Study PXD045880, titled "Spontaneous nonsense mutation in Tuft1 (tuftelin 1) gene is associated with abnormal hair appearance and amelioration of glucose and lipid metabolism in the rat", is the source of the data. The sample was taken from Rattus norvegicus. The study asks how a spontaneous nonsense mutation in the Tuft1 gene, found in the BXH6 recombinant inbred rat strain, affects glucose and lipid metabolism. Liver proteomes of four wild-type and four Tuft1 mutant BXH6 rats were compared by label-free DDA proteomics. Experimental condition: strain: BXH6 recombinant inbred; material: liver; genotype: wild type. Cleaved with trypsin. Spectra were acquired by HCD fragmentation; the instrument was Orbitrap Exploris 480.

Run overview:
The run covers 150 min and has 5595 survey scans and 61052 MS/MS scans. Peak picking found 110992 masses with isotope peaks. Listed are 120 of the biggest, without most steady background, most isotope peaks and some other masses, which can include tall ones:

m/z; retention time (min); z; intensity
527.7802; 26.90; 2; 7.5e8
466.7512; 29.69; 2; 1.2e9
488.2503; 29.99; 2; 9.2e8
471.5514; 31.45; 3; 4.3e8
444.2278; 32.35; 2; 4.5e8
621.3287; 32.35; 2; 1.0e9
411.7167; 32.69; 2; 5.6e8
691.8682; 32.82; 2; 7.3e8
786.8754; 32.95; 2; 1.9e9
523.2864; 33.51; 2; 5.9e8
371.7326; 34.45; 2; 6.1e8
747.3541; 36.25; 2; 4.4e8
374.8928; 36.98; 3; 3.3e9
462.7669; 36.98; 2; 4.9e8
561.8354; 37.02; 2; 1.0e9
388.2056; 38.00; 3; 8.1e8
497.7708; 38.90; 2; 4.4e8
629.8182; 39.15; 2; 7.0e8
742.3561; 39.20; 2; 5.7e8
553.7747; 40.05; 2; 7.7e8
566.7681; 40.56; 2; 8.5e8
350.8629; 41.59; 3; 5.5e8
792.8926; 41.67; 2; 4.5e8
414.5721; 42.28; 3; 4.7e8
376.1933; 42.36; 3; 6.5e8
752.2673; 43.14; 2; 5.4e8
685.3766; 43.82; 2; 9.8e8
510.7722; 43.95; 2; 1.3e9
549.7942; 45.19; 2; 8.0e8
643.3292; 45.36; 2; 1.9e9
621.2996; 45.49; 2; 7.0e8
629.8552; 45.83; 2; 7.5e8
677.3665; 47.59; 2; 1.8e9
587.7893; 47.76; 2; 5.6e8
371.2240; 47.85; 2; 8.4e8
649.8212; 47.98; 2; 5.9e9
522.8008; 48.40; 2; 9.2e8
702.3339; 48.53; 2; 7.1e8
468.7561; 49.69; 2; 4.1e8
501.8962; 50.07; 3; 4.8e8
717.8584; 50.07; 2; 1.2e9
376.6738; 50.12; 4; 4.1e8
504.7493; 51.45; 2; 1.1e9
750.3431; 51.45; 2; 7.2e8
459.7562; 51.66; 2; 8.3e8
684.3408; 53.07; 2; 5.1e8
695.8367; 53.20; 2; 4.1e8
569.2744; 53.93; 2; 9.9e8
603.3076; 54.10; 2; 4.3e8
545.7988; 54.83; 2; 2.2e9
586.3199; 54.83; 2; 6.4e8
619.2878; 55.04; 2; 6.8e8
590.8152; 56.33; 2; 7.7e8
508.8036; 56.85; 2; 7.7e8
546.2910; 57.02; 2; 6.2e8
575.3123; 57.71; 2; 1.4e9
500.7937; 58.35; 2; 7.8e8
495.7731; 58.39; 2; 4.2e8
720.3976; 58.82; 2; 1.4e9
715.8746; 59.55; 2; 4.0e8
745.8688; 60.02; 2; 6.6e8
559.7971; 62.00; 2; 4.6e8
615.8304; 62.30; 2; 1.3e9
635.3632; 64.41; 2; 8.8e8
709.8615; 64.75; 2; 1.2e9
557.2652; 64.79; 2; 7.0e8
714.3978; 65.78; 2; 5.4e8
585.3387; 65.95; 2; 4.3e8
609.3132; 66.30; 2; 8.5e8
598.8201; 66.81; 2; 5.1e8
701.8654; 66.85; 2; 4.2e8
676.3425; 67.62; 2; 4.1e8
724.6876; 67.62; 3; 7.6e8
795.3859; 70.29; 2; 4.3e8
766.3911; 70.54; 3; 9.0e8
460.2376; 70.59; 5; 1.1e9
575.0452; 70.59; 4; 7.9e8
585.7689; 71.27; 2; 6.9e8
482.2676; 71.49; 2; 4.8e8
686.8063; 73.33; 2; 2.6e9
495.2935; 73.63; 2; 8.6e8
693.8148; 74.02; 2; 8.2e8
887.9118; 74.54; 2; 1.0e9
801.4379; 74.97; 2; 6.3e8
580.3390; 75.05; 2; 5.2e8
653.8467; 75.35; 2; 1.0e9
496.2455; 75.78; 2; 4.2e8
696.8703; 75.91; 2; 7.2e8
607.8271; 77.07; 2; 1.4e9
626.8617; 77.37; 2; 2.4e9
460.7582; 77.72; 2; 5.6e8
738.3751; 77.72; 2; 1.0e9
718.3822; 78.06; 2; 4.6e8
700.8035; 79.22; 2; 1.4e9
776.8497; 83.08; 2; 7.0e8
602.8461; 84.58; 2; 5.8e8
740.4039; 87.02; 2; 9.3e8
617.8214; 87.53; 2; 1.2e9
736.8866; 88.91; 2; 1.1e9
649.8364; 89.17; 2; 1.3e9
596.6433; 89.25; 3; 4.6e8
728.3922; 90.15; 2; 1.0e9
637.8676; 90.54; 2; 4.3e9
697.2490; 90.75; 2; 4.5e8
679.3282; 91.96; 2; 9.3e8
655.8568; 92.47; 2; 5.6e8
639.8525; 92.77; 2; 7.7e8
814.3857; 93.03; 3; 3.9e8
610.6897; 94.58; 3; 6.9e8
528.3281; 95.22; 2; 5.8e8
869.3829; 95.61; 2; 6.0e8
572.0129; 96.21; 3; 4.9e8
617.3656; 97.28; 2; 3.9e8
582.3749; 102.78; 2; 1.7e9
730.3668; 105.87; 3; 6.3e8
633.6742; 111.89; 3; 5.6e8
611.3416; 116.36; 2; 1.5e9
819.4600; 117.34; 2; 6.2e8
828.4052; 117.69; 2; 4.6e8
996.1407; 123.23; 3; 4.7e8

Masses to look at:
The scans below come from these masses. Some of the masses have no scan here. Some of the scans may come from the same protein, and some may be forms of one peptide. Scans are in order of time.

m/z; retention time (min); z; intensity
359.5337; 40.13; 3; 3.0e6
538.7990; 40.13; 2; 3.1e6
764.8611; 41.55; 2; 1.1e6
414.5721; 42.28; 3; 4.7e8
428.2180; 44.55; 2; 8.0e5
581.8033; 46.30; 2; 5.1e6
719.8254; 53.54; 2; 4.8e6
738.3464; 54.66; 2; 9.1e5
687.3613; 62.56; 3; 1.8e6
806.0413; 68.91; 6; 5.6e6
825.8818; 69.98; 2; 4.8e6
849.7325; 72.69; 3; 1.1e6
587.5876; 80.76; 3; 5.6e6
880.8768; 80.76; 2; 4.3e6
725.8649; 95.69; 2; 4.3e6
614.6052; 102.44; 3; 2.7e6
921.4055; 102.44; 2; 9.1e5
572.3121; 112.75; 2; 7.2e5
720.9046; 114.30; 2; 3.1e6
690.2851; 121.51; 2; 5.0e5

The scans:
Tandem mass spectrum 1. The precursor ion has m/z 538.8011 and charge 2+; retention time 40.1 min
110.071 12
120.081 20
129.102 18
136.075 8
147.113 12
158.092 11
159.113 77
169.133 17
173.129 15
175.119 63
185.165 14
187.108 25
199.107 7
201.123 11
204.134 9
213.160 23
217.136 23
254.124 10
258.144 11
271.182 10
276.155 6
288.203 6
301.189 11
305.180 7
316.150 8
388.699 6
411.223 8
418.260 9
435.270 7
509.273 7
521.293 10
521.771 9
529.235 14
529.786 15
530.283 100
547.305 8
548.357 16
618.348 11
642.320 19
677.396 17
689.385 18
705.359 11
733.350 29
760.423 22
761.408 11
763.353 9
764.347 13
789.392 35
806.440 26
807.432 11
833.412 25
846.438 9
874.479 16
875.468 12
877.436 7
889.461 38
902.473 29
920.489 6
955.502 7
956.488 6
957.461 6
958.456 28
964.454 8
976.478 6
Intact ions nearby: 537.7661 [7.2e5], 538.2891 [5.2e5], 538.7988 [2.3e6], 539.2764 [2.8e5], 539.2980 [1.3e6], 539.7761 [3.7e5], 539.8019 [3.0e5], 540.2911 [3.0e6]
Top candidate: NREELFLR (99%)
Protein: Phospholipid-transporting ATPase (Atp11c, D3ZFC5)
Peak identities:
120.081  Imm-F
158.092  y1-17
175.119  y1
254.124  b2-17
288.203  y2
435.270  y3
529.235  b4
529.786  precursor-18^2+
530.283  precursor-17^2+
548.357  y4
642.320  b5
677.396  y5
789.392  b6
806.440  y6
874.479  a7
902.473  b7

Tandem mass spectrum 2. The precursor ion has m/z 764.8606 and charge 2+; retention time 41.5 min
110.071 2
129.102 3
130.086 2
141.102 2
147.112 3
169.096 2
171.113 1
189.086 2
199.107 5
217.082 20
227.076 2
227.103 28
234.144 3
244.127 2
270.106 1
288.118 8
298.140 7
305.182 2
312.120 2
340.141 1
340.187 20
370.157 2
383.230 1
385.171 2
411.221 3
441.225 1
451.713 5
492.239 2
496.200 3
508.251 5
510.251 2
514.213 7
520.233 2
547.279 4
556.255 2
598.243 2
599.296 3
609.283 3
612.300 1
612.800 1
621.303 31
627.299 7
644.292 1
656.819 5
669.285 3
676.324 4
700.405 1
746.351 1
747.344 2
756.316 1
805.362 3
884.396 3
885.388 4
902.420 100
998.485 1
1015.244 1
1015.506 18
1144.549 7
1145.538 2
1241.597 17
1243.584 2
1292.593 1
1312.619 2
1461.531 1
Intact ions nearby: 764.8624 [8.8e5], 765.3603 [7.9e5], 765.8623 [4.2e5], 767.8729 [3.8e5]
Top candidate: TDAPELPEENQASK (99%)
Protein: Complement C5 (C5, P08650)
Peak identities:
129.102  y1-18
130.086  y1-17
141.102  int AP-28
147.112  y1
169.096  int AP
189.086  a2
199.107  int PE-28
217.082  b2
227.103  int PE
234.144  y2
270.106  b3-18
288.118  b3
298.140  int APE
305.182  y3
340.187  int PEL
385.171  b4
411.221  int APEL
451.713  y8^2+
496.200  b5-18
508.251  y9^2+
514.213  b5
547.279  y5
598.243  int PEENQ
609.283  b6-18
612.300  y11-18^2+
612.800  y11-18^2+ M+1
621.303  y11^2+
627.299  b6
656.819  y12^2+
669.285  int PEENQA
676.324  y6
805.362  y7
884.396  y8-18
885.388  y8-17
902.420  y8
998.485  y9-17
1015.506  y9
1144.549  y10
1241.597  y11
1312.619  y12

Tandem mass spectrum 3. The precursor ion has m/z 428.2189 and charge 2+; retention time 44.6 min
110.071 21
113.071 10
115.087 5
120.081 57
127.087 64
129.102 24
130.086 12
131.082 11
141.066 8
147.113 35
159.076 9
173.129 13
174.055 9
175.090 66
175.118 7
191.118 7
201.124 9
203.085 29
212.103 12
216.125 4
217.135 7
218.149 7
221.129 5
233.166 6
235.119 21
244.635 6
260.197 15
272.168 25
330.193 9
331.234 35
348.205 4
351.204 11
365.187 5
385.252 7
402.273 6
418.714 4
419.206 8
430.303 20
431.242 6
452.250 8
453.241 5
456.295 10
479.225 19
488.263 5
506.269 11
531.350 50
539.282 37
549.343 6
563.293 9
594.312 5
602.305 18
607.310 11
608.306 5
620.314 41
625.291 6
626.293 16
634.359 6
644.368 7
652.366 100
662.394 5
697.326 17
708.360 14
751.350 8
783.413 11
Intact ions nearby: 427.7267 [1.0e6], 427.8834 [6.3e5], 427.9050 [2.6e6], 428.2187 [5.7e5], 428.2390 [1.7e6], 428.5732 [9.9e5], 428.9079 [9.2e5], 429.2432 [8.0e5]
Top candidate: FTM(+15.99)ELAK (99%)
Protein: Glutamate dehydrogenase 1, mitochondrial (Glud1, P10860)
Peak identities:
120.081  Imm-F
129.102  y1-18
130.086  y1-17
147.113  y1
201.124  y2-17
218.149  y2
221.129  a2
331.234  y3
607.310  y5
708.360  y6
Another precursor seems to contribute: HPLTGGGMTVALK, charge 3, m/z 427.90; its peaks: b2 235.119, y2 260.197, b3 348.205, y4 430.303, b5 506.269, y5 531.350, b6 563.293, b7 620.314, y6 662.394

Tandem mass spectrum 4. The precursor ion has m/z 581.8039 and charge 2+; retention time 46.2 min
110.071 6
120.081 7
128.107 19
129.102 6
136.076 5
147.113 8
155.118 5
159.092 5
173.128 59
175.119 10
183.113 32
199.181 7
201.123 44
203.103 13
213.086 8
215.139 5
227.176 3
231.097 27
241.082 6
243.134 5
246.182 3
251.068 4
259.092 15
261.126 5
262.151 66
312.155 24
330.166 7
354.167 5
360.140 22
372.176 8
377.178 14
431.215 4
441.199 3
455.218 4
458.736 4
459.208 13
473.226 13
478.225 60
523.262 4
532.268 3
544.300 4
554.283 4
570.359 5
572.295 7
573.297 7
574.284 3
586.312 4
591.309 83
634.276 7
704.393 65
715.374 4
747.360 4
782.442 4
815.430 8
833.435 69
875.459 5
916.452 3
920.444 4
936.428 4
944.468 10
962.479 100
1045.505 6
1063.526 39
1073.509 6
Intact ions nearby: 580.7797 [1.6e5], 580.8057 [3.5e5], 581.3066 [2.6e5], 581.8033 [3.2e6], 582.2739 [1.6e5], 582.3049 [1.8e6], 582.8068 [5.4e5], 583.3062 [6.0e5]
Top candidate: VTEELLTDSR (99%)
Protein: Signal recognition particle subunit SRP68 (Srp68, A0A8I6G2B2)
Peak identities:
173.128  a2
175.119  y1
183.113  b2-18
199.181  int LL-28
201.123  b2
203.103  int TE-28
213.086  int TE-18
215.139  int LT
227.176  int LL
231.097  int TE
241.082  int EE-18
243.134  int EL
259.092  int EE
262.151  y2
312.155  b3-18
330.166  b3
354.167  int EEL-18
360.140  int TEE
372.176  int EEL
377.178  y3
431.215  a4
441.199  b4-18
459.208  b4
473.226  y8-17^2+
478.225  y4
523.262  y9-18^2+
532.268  y9^2+
544.300  a5
554.283  b5-18
572.295  b5
574.284  y5-17
591.309  y5
704.393  y6
815.430  y7-18
833.435  y7
944.468  y8-18
962.479  y8
1063.526  y9

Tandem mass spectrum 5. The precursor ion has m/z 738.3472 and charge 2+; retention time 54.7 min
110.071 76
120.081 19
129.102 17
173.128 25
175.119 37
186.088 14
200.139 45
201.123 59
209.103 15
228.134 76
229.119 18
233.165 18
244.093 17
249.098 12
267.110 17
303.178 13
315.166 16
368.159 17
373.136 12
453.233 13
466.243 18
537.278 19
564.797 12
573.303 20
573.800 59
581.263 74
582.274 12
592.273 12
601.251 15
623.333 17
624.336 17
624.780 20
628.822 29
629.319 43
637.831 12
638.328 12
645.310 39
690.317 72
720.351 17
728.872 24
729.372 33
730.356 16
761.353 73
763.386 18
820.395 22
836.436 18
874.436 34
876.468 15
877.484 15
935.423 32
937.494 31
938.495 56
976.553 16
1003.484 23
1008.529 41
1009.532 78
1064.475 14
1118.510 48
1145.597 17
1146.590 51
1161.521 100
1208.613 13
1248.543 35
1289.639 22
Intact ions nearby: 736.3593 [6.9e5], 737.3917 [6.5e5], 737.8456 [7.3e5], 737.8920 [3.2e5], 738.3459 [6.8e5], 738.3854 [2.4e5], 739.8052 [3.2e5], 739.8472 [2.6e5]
Top candidate: NLSPEDGGSIEAMR (99%)
Protein: WD repeat domain 36 (Wdr36, F1MA04)
Peak identities:
175.119  y1
200.139  a2
228.134  b2
315.166  b3
581.263  y11^2+
624.780  y12^2+
820.395  y8
935.423  y9
1064.475  y10
1161.521  y11
1248.543  y12
Another precursor seems to contribute: DLQDELAGNSEQR, charge 2, m/z 737.84; its peaks: b2 229.119, y2 303.178, y6 690.317, y7 761.353, y8 874.436, y9 1003.484, y10 1118.510

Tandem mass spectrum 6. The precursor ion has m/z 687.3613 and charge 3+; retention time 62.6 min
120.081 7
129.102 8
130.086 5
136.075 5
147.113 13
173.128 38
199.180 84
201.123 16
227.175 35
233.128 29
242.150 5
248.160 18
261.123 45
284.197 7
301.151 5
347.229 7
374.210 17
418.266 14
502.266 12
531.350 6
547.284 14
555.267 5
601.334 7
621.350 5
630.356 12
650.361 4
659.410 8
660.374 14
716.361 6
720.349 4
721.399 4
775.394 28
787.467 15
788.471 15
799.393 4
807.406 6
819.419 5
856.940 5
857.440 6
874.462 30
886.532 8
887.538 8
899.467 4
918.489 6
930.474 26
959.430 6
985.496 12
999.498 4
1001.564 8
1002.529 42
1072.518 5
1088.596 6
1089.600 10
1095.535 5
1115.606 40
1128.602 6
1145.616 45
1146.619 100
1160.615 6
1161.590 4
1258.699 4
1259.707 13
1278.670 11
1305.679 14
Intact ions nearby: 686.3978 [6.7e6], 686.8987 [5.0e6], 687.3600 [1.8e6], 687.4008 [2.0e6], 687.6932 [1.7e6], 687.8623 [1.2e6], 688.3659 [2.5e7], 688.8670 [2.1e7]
Top candidate: TVFVGNHPISGTEAYIAQR (90%)
Protein: Phospholipid-transporting ATPase (Atp11c, D3ZFC5)
Peak identities:
120.081  Imm-F
136.075  Imm-Y
173.128  a2
201.123  b2
650.361  y5
721.399  y6
807.406  y15^2+
856.940  y16^2+
857.440  y16^2+ M+1
930.474  y17^2+
1095.535  y10
1305.679  y12
Another precursor seems to contribute: ILGSDVQQIAVTK, charge 2, m/z 686.40; its peaks: y1 147.113, b2 227.175, y2 248.160, b3 284.197, y3 347.229, y4 418.266, y5 531.350, y6 659.410, y7 787.467, y8 886.532, y9 1001.564, y10 1088.596, y11 1145.616, y12 1258.699

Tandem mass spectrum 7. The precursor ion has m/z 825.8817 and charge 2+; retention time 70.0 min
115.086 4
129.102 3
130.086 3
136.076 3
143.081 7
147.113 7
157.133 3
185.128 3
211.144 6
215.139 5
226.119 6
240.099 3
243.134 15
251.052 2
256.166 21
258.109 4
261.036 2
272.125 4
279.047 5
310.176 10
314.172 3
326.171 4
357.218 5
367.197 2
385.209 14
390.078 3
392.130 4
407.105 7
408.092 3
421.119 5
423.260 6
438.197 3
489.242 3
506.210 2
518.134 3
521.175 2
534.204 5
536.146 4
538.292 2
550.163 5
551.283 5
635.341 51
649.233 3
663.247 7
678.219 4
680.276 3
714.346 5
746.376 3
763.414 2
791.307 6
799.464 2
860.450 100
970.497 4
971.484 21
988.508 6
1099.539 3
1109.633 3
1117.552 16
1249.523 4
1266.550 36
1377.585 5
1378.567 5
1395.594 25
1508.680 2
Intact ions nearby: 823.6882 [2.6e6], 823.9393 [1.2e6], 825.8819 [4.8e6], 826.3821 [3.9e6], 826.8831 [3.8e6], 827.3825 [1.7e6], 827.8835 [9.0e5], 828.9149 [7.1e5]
Top candidate: AAIEC(+45.99)EQPQPDLYK (99%)
Protein: Phospholipid-transporting ATPase (Atp11c, D3ZFC5)
Peak identities:
115.086  a2
129.102  y1-18
130.086  y1-17
136.076  Imm-Y
143.081  b2
147.113  y1
157.133  int AI-28
185.128  int AI
215.139  int IE-28
226.119  int QP
240.099  int EQ-18
243.134  int IE
251.052  int EC(+45.99)-28
256.166  b3
258.109  int EQ
261.036  int EC(+45.99)-18
279.047  int EC(+45.99)
310.176  y2
314.172  int AIE
326.171  int PDL
367.197  b4-18
385.209  b4
390.078  int EC(+45.99)E-18
392.130  int IEC(+45.99)
407.105  int C(+45.99)EQ
408.092  int EC(+45.99)E
423.260  y3
438.197  int PQPD
506.210  a5
521.175  int IEC(+45.99)E
534.204  b5
536.146  int EC(+45.99)EQ
538.292  y4
551.283  int PQPDL
635.341  y5
663.247  b6
714.346  int PQPDLY
746.376  y6-17
791.307  b7
860.450  y7
970.497  y8-18
971.484  y8-17
988.508  y8
1099.539  y9-18
1117.552  y9
1249.523  y10-17
1266.550  y10
1377.585  y11-18
1378.567  y11-17
1395.594  y11
1508.680  y12

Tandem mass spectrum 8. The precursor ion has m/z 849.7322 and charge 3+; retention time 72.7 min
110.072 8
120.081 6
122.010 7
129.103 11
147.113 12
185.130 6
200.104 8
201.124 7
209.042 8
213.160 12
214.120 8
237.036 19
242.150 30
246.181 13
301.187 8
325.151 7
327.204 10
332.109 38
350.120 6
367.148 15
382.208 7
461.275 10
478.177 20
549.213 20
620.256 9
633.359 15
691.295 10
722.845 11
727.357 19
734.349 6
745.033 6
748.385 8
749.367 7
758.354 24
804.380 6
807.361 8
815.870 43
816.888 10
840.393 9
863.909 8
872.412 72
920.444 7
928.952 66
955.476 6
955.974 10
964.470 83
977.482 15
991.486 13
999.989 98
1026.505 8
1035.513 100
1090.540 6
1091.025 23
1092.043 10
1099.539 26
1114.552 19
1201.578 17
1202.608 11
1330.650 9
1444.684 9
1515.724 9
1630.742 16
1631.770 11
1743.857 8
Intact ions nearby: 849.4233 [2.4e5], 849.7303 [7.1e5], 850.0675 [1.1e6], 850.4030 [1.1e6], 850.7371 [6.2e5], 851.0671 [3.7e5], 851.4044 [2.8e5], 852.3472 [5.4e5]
Top candidate: C(+45.99)SLQAAAILDANESHQTDTASQVK (99%)
Protein: Signal recognition particle subunit SRP68 (Srp68, A0A8I6G2B2)
Peak identities:
110.072  Imm-H
122.010  a1
129.103  y1-18
147.113  y1
185.130  int AI
200.104  int QA
201.124  int SL
209.042  a2
214.120  int AAA
237.036  b2
242.150  int LQ
246.181  y2
327.204  int AAAI
332.109  b3-18
350.120  b3
461.275  y4
478.177  b4
549.213  b5
620.256  b6
633.359  y6
691.295  b7
722.845  y13^2+
748.385  y7
758.354  y14^2+
804.380  b8
807.361  y15-17^2+
815.870  y15^2+
863.909  y16-17^2+
872.412  y16^2+
920.444  y17-17^2+
928.952  y17^2+
955.476  y18-18^2+
955.974  y18-17^2+
964.470  y18^2+
977.482  y9
991.486  y19-17^2+
999.989  y19^2+
1026.505  y20-18^2+
1035.513  y20^2+
1090.540  y21-18^2+
1091.025  y21-17^2+
1099.539  y21^2+
1114.552  y10
1201.578  y11
1444.684  y13
1515.724  y14
1630.742  y15

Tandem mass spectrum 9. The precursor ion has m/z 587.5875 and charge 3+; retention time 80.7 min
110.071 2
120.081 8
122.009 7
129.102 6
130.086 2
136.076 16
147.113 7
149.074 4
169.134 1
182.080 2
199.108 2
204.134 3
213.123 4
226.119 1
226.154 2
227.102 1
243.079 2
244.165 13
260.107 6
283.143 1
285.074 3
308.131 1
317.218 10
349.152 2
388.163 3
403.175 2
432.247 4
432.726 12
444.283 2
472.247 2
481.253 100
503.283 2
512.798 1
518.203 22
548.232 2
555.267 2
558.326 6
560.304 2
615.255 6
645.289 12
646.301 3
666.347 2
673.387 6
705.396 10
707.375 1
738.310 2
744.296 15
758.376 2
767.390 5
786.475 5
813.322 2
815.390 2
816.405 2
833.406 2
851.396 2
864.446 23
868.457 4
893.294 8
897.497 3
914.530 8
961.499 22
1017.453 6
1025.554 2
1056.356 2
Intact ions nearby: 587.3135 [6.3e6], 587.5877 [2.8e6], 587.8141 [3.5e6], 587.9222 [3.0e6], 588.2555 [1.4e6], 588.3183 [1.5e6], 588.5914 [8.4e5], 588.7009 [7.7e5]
Top candidate: RMDDPEC(+45.99)YFNSLPK (99%)
Protein: Kynurenine--oxoglutarate transaminase 3 (Kyat3, Q58FK9)
Peak identities:
120.081  Imm-F
129.102  y1-18
130.086  y1-17
136.076  Imm-Y
147.113  y1
226.154  y2-18
244.165  y2
308.131  b5^2+
349.152  int FNS
403.175  b3
444.283  y4
518.203  b4
558.326  y5
615.255  b5
705.396  y6
744.296  b6
868.457  y7
893.294  b7
1017.453  y8
1056.356  b8

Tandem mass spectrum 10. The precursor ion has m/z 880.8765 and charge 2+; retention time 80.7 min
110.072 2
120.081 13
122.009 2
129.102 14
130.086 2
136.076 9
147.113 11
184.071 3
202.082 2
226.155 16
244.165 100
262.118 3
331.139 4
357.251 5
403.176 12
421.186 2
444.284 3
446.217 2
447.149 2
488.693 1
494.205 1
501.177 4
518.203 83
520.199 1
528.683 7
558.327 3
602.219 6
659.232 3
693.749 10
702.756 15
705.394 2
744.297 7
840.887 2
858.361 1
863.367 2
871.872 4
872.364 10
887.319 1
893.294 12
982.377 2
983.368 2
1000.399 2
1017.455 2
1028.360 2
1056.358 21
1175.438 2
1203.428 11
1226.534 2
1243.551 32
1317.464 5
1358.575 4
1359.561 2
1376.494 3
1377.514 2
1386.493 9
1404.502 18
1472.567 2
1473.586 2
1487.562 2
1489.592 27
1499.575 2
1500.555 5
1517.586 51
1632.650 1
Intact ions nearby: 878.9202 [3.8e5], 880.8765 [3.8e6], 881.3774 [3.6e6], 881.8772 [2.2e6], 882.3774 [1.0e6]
The same neutral mass as scan 9, in a different charge state and at about the same time. The peaks in common include scan 9's b7, b8, y1, y2, y4, y5, y6 and y8.
Top candidate: RMDDPEC(+45.99)YFNSLPK (99%)
Protein: Kynurenine--oxoglutarate transaminase 3 (Kyat3, Q58FK9)
Peak identities:
120.081  Imm-F
129.102  y1-18
130.086  y1-17
136.076  Imm-Y
147.113  y1
184.071  int NS-18
202.082  int NS
226.155  y2-18
244.165  y2
262.118  int FN
357.251  y3
403.176  b3
444.284  y4
447.149  b7^2+
501.177  b4-17
518.203  b4
528.683  b8^2+
558.327  y5
602.219  b9^2+
659.232  b10^2+
693.749  b11-18^2+
702.756  b11^2+
705.394  y6
744.297  b6
871.872  precursor-18^2+
872.364  precursor-17^2+
893.294  b7
1017.455  y8
1028.360  a8
1056.358  b8
1175.438  a9
1203.428  b9
1226.534  y10-17
1243.551  y10
1317.464  b10
1358.575  y11
1386.493  b11-18
1404.502  b11
1489.592  a12
1499.575  b12-18
1500.555  b12-17
1517.586  b12

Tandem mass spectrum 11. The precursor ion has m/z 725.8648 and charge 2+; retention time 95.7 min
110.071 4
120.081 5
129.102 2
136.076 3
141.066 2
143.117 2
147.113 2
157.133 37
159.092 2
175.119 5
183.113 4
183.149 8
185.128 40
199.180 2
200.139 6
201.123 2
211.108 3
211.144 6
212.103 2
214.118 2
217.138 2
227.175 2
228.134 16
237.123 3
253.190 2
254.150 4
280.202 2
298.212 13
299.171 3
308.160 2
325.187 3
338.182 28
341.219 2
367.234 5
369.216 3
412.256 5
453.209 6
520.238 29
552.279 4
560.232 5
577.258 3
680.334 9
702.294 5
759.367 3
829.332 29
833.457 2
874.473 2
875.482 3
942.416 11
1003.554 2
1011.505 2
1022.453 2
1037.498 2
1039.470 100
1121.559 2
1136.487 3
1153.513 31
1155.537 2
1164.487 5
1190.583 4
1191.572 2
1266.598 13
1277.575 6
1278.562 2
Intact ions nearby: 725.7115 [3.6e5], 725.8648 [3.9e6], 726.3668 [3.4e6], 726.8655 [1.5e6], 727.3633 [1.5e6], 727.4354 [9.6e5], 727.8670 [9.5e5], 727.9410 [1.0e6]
Top candidate: AILNPLC(+45.99)QVDYR (99%)
Protein: Protein transport protein SEC23 (Sec23b, A0A8I5ZKS5)
Peak identities:
136.076  Imm-Y
157.133  a2
175.119  y1
183.149  int PL-28
185.128  b2
199.180  int IL-28
200.139  int LN-28
211.144  int PL
212.103  int NP
227.175  int IL
228.134  int LN
280.202  b3-18
298.212  b3
325.187  int LNP
338.182  y2
341.219  int ILN
412.256  b4
453.209  y3
520.238  y8^2+
552.279  y4
577.258  y9^2+
680.334  y5
702.294  int PLC(+45.99)QVD
829.332  y6
942.416  y7
1039.470  y8
1136.487  y9-17
1153.513  y9
1266.598  y10

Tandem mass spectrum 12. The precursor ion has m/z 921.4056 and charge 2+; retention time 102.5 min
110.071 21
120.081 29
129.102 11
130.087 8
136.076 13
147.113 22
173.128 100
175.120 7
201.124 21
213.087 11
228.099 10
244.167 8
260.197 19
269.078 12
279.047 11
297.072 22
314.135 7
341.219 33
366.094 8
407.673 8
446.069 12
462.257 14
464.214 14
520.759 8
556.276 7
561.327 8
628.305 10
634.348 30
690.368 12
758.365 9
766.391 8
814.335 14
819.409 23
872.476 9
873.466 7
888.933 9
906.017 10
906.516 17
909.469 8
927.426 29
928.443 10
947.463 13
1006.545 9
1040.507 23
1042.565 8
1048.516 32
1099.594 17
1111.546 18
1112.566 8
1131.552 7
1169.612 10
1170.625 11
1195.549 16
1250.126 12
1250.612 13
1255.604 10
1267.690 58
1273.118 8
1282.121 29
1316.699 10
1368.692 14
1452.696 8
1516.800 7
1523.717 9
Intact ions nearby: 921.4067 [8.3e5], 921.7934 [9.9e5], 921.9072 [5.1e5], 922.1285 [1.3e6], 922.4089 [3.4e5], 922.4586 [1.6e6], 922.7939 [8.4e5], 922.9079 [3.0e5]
Top candidate: FC(+45.99)C(+45.99)EPAGGLTSLTEPPK (99%)
Protein: NADH dehydrogenase [ubiquinone] flavoprotein 2, mitochondrial (Ndufv2, P19234)
Peak identities:
120.081  Imm-F
129.102  y1-18
130.087  y1-17
147.113  y1
244.167  y2
269.078  a2
297.072  b2
341.219  y3
446.069  b3
634.348  y13^2+
690.368  y14-17^2+
872.476  y8
1042.565  y10
1099.594  y11
1170.625  y12
1267.690  y13

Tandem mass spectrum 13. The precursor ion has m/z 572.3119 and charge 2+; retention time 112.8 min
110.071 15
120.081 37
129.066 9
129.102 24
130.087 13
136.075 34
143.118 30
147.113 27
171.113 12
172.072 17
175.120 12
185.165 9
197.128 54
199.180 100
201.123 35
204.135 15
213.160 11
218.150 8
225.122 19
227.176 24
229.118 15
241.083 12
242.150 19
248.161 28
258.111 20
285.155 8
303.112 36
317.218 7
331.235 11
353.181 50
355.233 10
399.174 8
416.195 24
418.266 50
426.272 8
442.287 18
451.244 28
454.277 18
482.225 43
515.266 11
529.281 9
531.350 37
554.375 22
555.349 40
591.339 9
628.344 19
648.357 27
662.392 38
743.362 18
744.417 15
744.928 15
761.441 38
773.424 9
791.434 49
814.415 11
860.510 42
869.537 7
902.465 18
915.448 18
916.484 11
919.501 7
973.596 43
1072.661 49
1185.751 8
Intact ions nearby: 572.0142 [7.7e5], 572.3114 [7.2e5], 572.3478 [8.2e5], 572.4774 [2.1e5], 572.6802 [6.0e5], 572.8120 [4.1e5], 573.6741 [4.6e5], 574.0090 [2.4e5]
Top candidate: (-17.03)-QIQEMLGLTK (99%)
Protein: Protein transport protein SEC23 (Sec23b, A0A8I5ZKS5)
Peak identities:
129.102  y1-18
130.087  y1-17
147.113  y1
197.128  a2
225.122  b2
248.161  y2
353.181  b3
418.266  y4
451.244  y8-18^2+
482.225  b4
531.350  y5
662.392  y6
773.424  y7-18
791.434  y7
902.465  y8-17
919.501  y8
Another precursor seems to contribute: LLGNMIVIVLGHHLGK, charge 3, m/z 572.01; its peaks: y2 204.135, b2 227.176, y3 317.218, y4 454.277, b5 529.281, y5 591.339, y6 648.357, y7 761.441, y8 860.510, y9 973.596, y10 1072.661, y11 1185.751

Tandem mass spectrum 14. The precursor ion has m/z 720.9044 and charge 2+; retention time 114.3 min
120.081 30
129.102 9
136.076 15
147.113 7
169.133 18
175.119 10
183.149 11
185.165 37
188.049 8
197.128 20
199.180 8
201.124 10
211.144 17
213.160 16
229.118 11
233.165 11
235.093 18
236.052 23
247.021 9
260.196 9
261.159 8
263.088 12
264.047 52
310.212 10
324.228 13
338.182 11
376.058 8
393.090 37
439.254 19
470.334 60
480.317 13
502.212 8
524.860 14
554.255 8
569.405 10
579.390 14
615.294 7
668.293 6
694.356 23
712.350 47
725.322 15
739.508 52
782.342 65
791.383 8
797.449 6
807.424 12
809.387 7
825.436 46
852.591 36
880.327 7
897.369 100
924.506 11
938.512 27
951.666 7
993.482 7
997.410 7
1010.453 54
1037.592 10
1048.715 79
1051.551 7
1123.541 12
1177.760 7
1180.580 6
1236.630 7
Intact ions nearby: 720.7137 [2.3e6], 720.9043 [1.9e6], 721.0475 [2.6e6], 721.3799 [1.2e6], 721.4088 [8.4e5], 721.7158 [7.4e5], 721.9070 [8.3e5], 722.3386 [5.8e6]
Top candidate: NC(+45.99)EPVIGLVPILK (99%)
Protein: Small ribosomal subunit protein uS7m (Mrps7, Q5I0K8)
Peak identities:
129.102  y1-18
147.113  y1
236.052  a2
247.021  b2-17
260.196  y2
264.047  b2
310.212  int PVI
324.228  int PIL
393.090  b3
439.254  int EPVI
470.334  y4
480.317  int PVIGL
524.860  y10^2+
569.405  y5
579.390  int PVIGLV
739.508  y7
852.591  y8
951.666  y9
1048.715  y10
1177.760  y11

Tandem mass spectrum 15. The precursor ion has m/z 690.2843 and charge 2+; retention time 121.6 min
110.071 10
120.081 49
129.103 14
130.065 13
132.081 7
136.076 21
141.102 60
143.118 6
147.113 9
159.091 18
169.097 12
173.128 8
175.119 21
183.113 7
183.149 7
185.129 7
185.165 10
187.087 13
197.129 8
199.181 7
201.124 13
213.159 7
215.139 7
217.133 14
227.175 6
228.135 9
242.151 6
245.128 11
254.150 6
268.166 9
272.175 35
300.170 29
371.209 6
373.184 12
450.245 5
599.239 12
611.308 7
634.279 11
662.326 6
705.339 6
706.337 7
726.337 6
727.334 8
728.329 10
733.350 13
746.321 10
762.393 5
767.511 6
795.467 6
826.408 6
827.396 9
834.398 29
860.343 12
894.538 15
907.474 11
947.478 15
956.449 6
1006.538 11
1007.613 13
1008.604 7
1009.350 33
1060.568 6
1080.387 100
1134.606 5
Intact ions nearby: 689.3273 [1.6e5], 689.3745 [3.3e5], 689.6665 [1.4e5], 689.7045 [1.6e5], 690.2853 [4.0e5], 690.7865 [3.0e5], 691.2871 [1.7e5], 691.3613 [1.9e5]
Top candidate: LWAC(+45.99)NFC(+45.99)FQR (99%)
Protein: Protein transport protein SEC23 (Sec23b, A0A8I5ZKS5)
Peak identities:
120.081  Imm-F
159.091  Imm-W
175.119  y1
272.175  a2
300.170  b2
371.209  b3
450.245  y3
599.239  y4
860.343  y6
1009.350  y7
1080.387  y8

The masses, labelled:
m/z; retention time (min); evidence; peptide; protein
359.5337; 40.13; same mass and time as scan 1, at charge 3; NREELFLR; Atp11c
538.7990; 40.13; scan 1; NREELFLR; Atp11c
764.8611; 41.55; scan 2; TDAPELPEENQASK; C5
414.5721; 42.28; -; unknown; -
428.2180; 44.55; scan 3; FTM(+15.99)ELAK; Glud1
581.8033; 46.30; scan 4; VTEELLTDSR; Srp68
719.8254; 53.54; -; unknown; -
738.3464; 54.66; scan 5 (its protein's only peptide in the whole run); NLSPEDGGSIEAMR; Wdr36 (rests on one peptide)
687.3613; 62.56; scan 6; TVFVGNHPISGTEAYIAQR; Atp11c
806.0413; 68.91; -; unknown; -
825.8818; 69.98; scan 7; AAIEC(+45.99)EQPQPDLYK; Atp11c
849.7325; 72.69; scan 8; C(+45.99)SLQAAAILDANESHQTDTASQVK; Srp68
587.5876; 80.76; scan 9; RMDDPEC(+45.99)YFNSLPK; Kyat3
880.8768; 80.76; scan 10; RMDDPEC(+45.99)YFNSLPK; Kyat3
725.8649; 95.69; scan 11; AILNPLC(+45.99)QVDYR; Sec23b
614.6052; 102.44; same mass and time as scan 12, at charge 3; FC(+45.99)C(+45.99)EPAGGLTSLTEPPK; Ndufv2
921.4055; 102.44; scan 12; FC(+45.99)C(+45.99)EPAGGLTSLTEPPK; Ndufv2
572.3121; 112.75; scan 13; (-17.03)-QIQEMLGLTK; Sec23b
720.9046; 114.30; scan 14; NC(+45.99)EPVIGLVPILK; Mrps7
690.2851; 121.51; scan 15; LWAC(+45.99)NFC(+45.99)FQR; Sec23b

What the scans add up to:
- Scans 1, 6 and 7: 3 peptides of Phospholipid-transporting ATPase (Atp11c, D3ZFC5). These scans cover residues 21-39, 207-220 and 457-464 of its 1151 residues.
- Scans 4 and 8: 2 peptides of Signal recognition particle subunit SRP68 (Srp68, A0A8I6G2B2). These scans cover residues 180-189 and 592-615 of its 693 residues.
- Scans 11, 13 and 15: 3 peptides of Protein transport protein SEC23 (Sec23b, A0A8I5ZKS5). These scans cover residues 68-79, 82-91 and 199-208 of its 767 residues.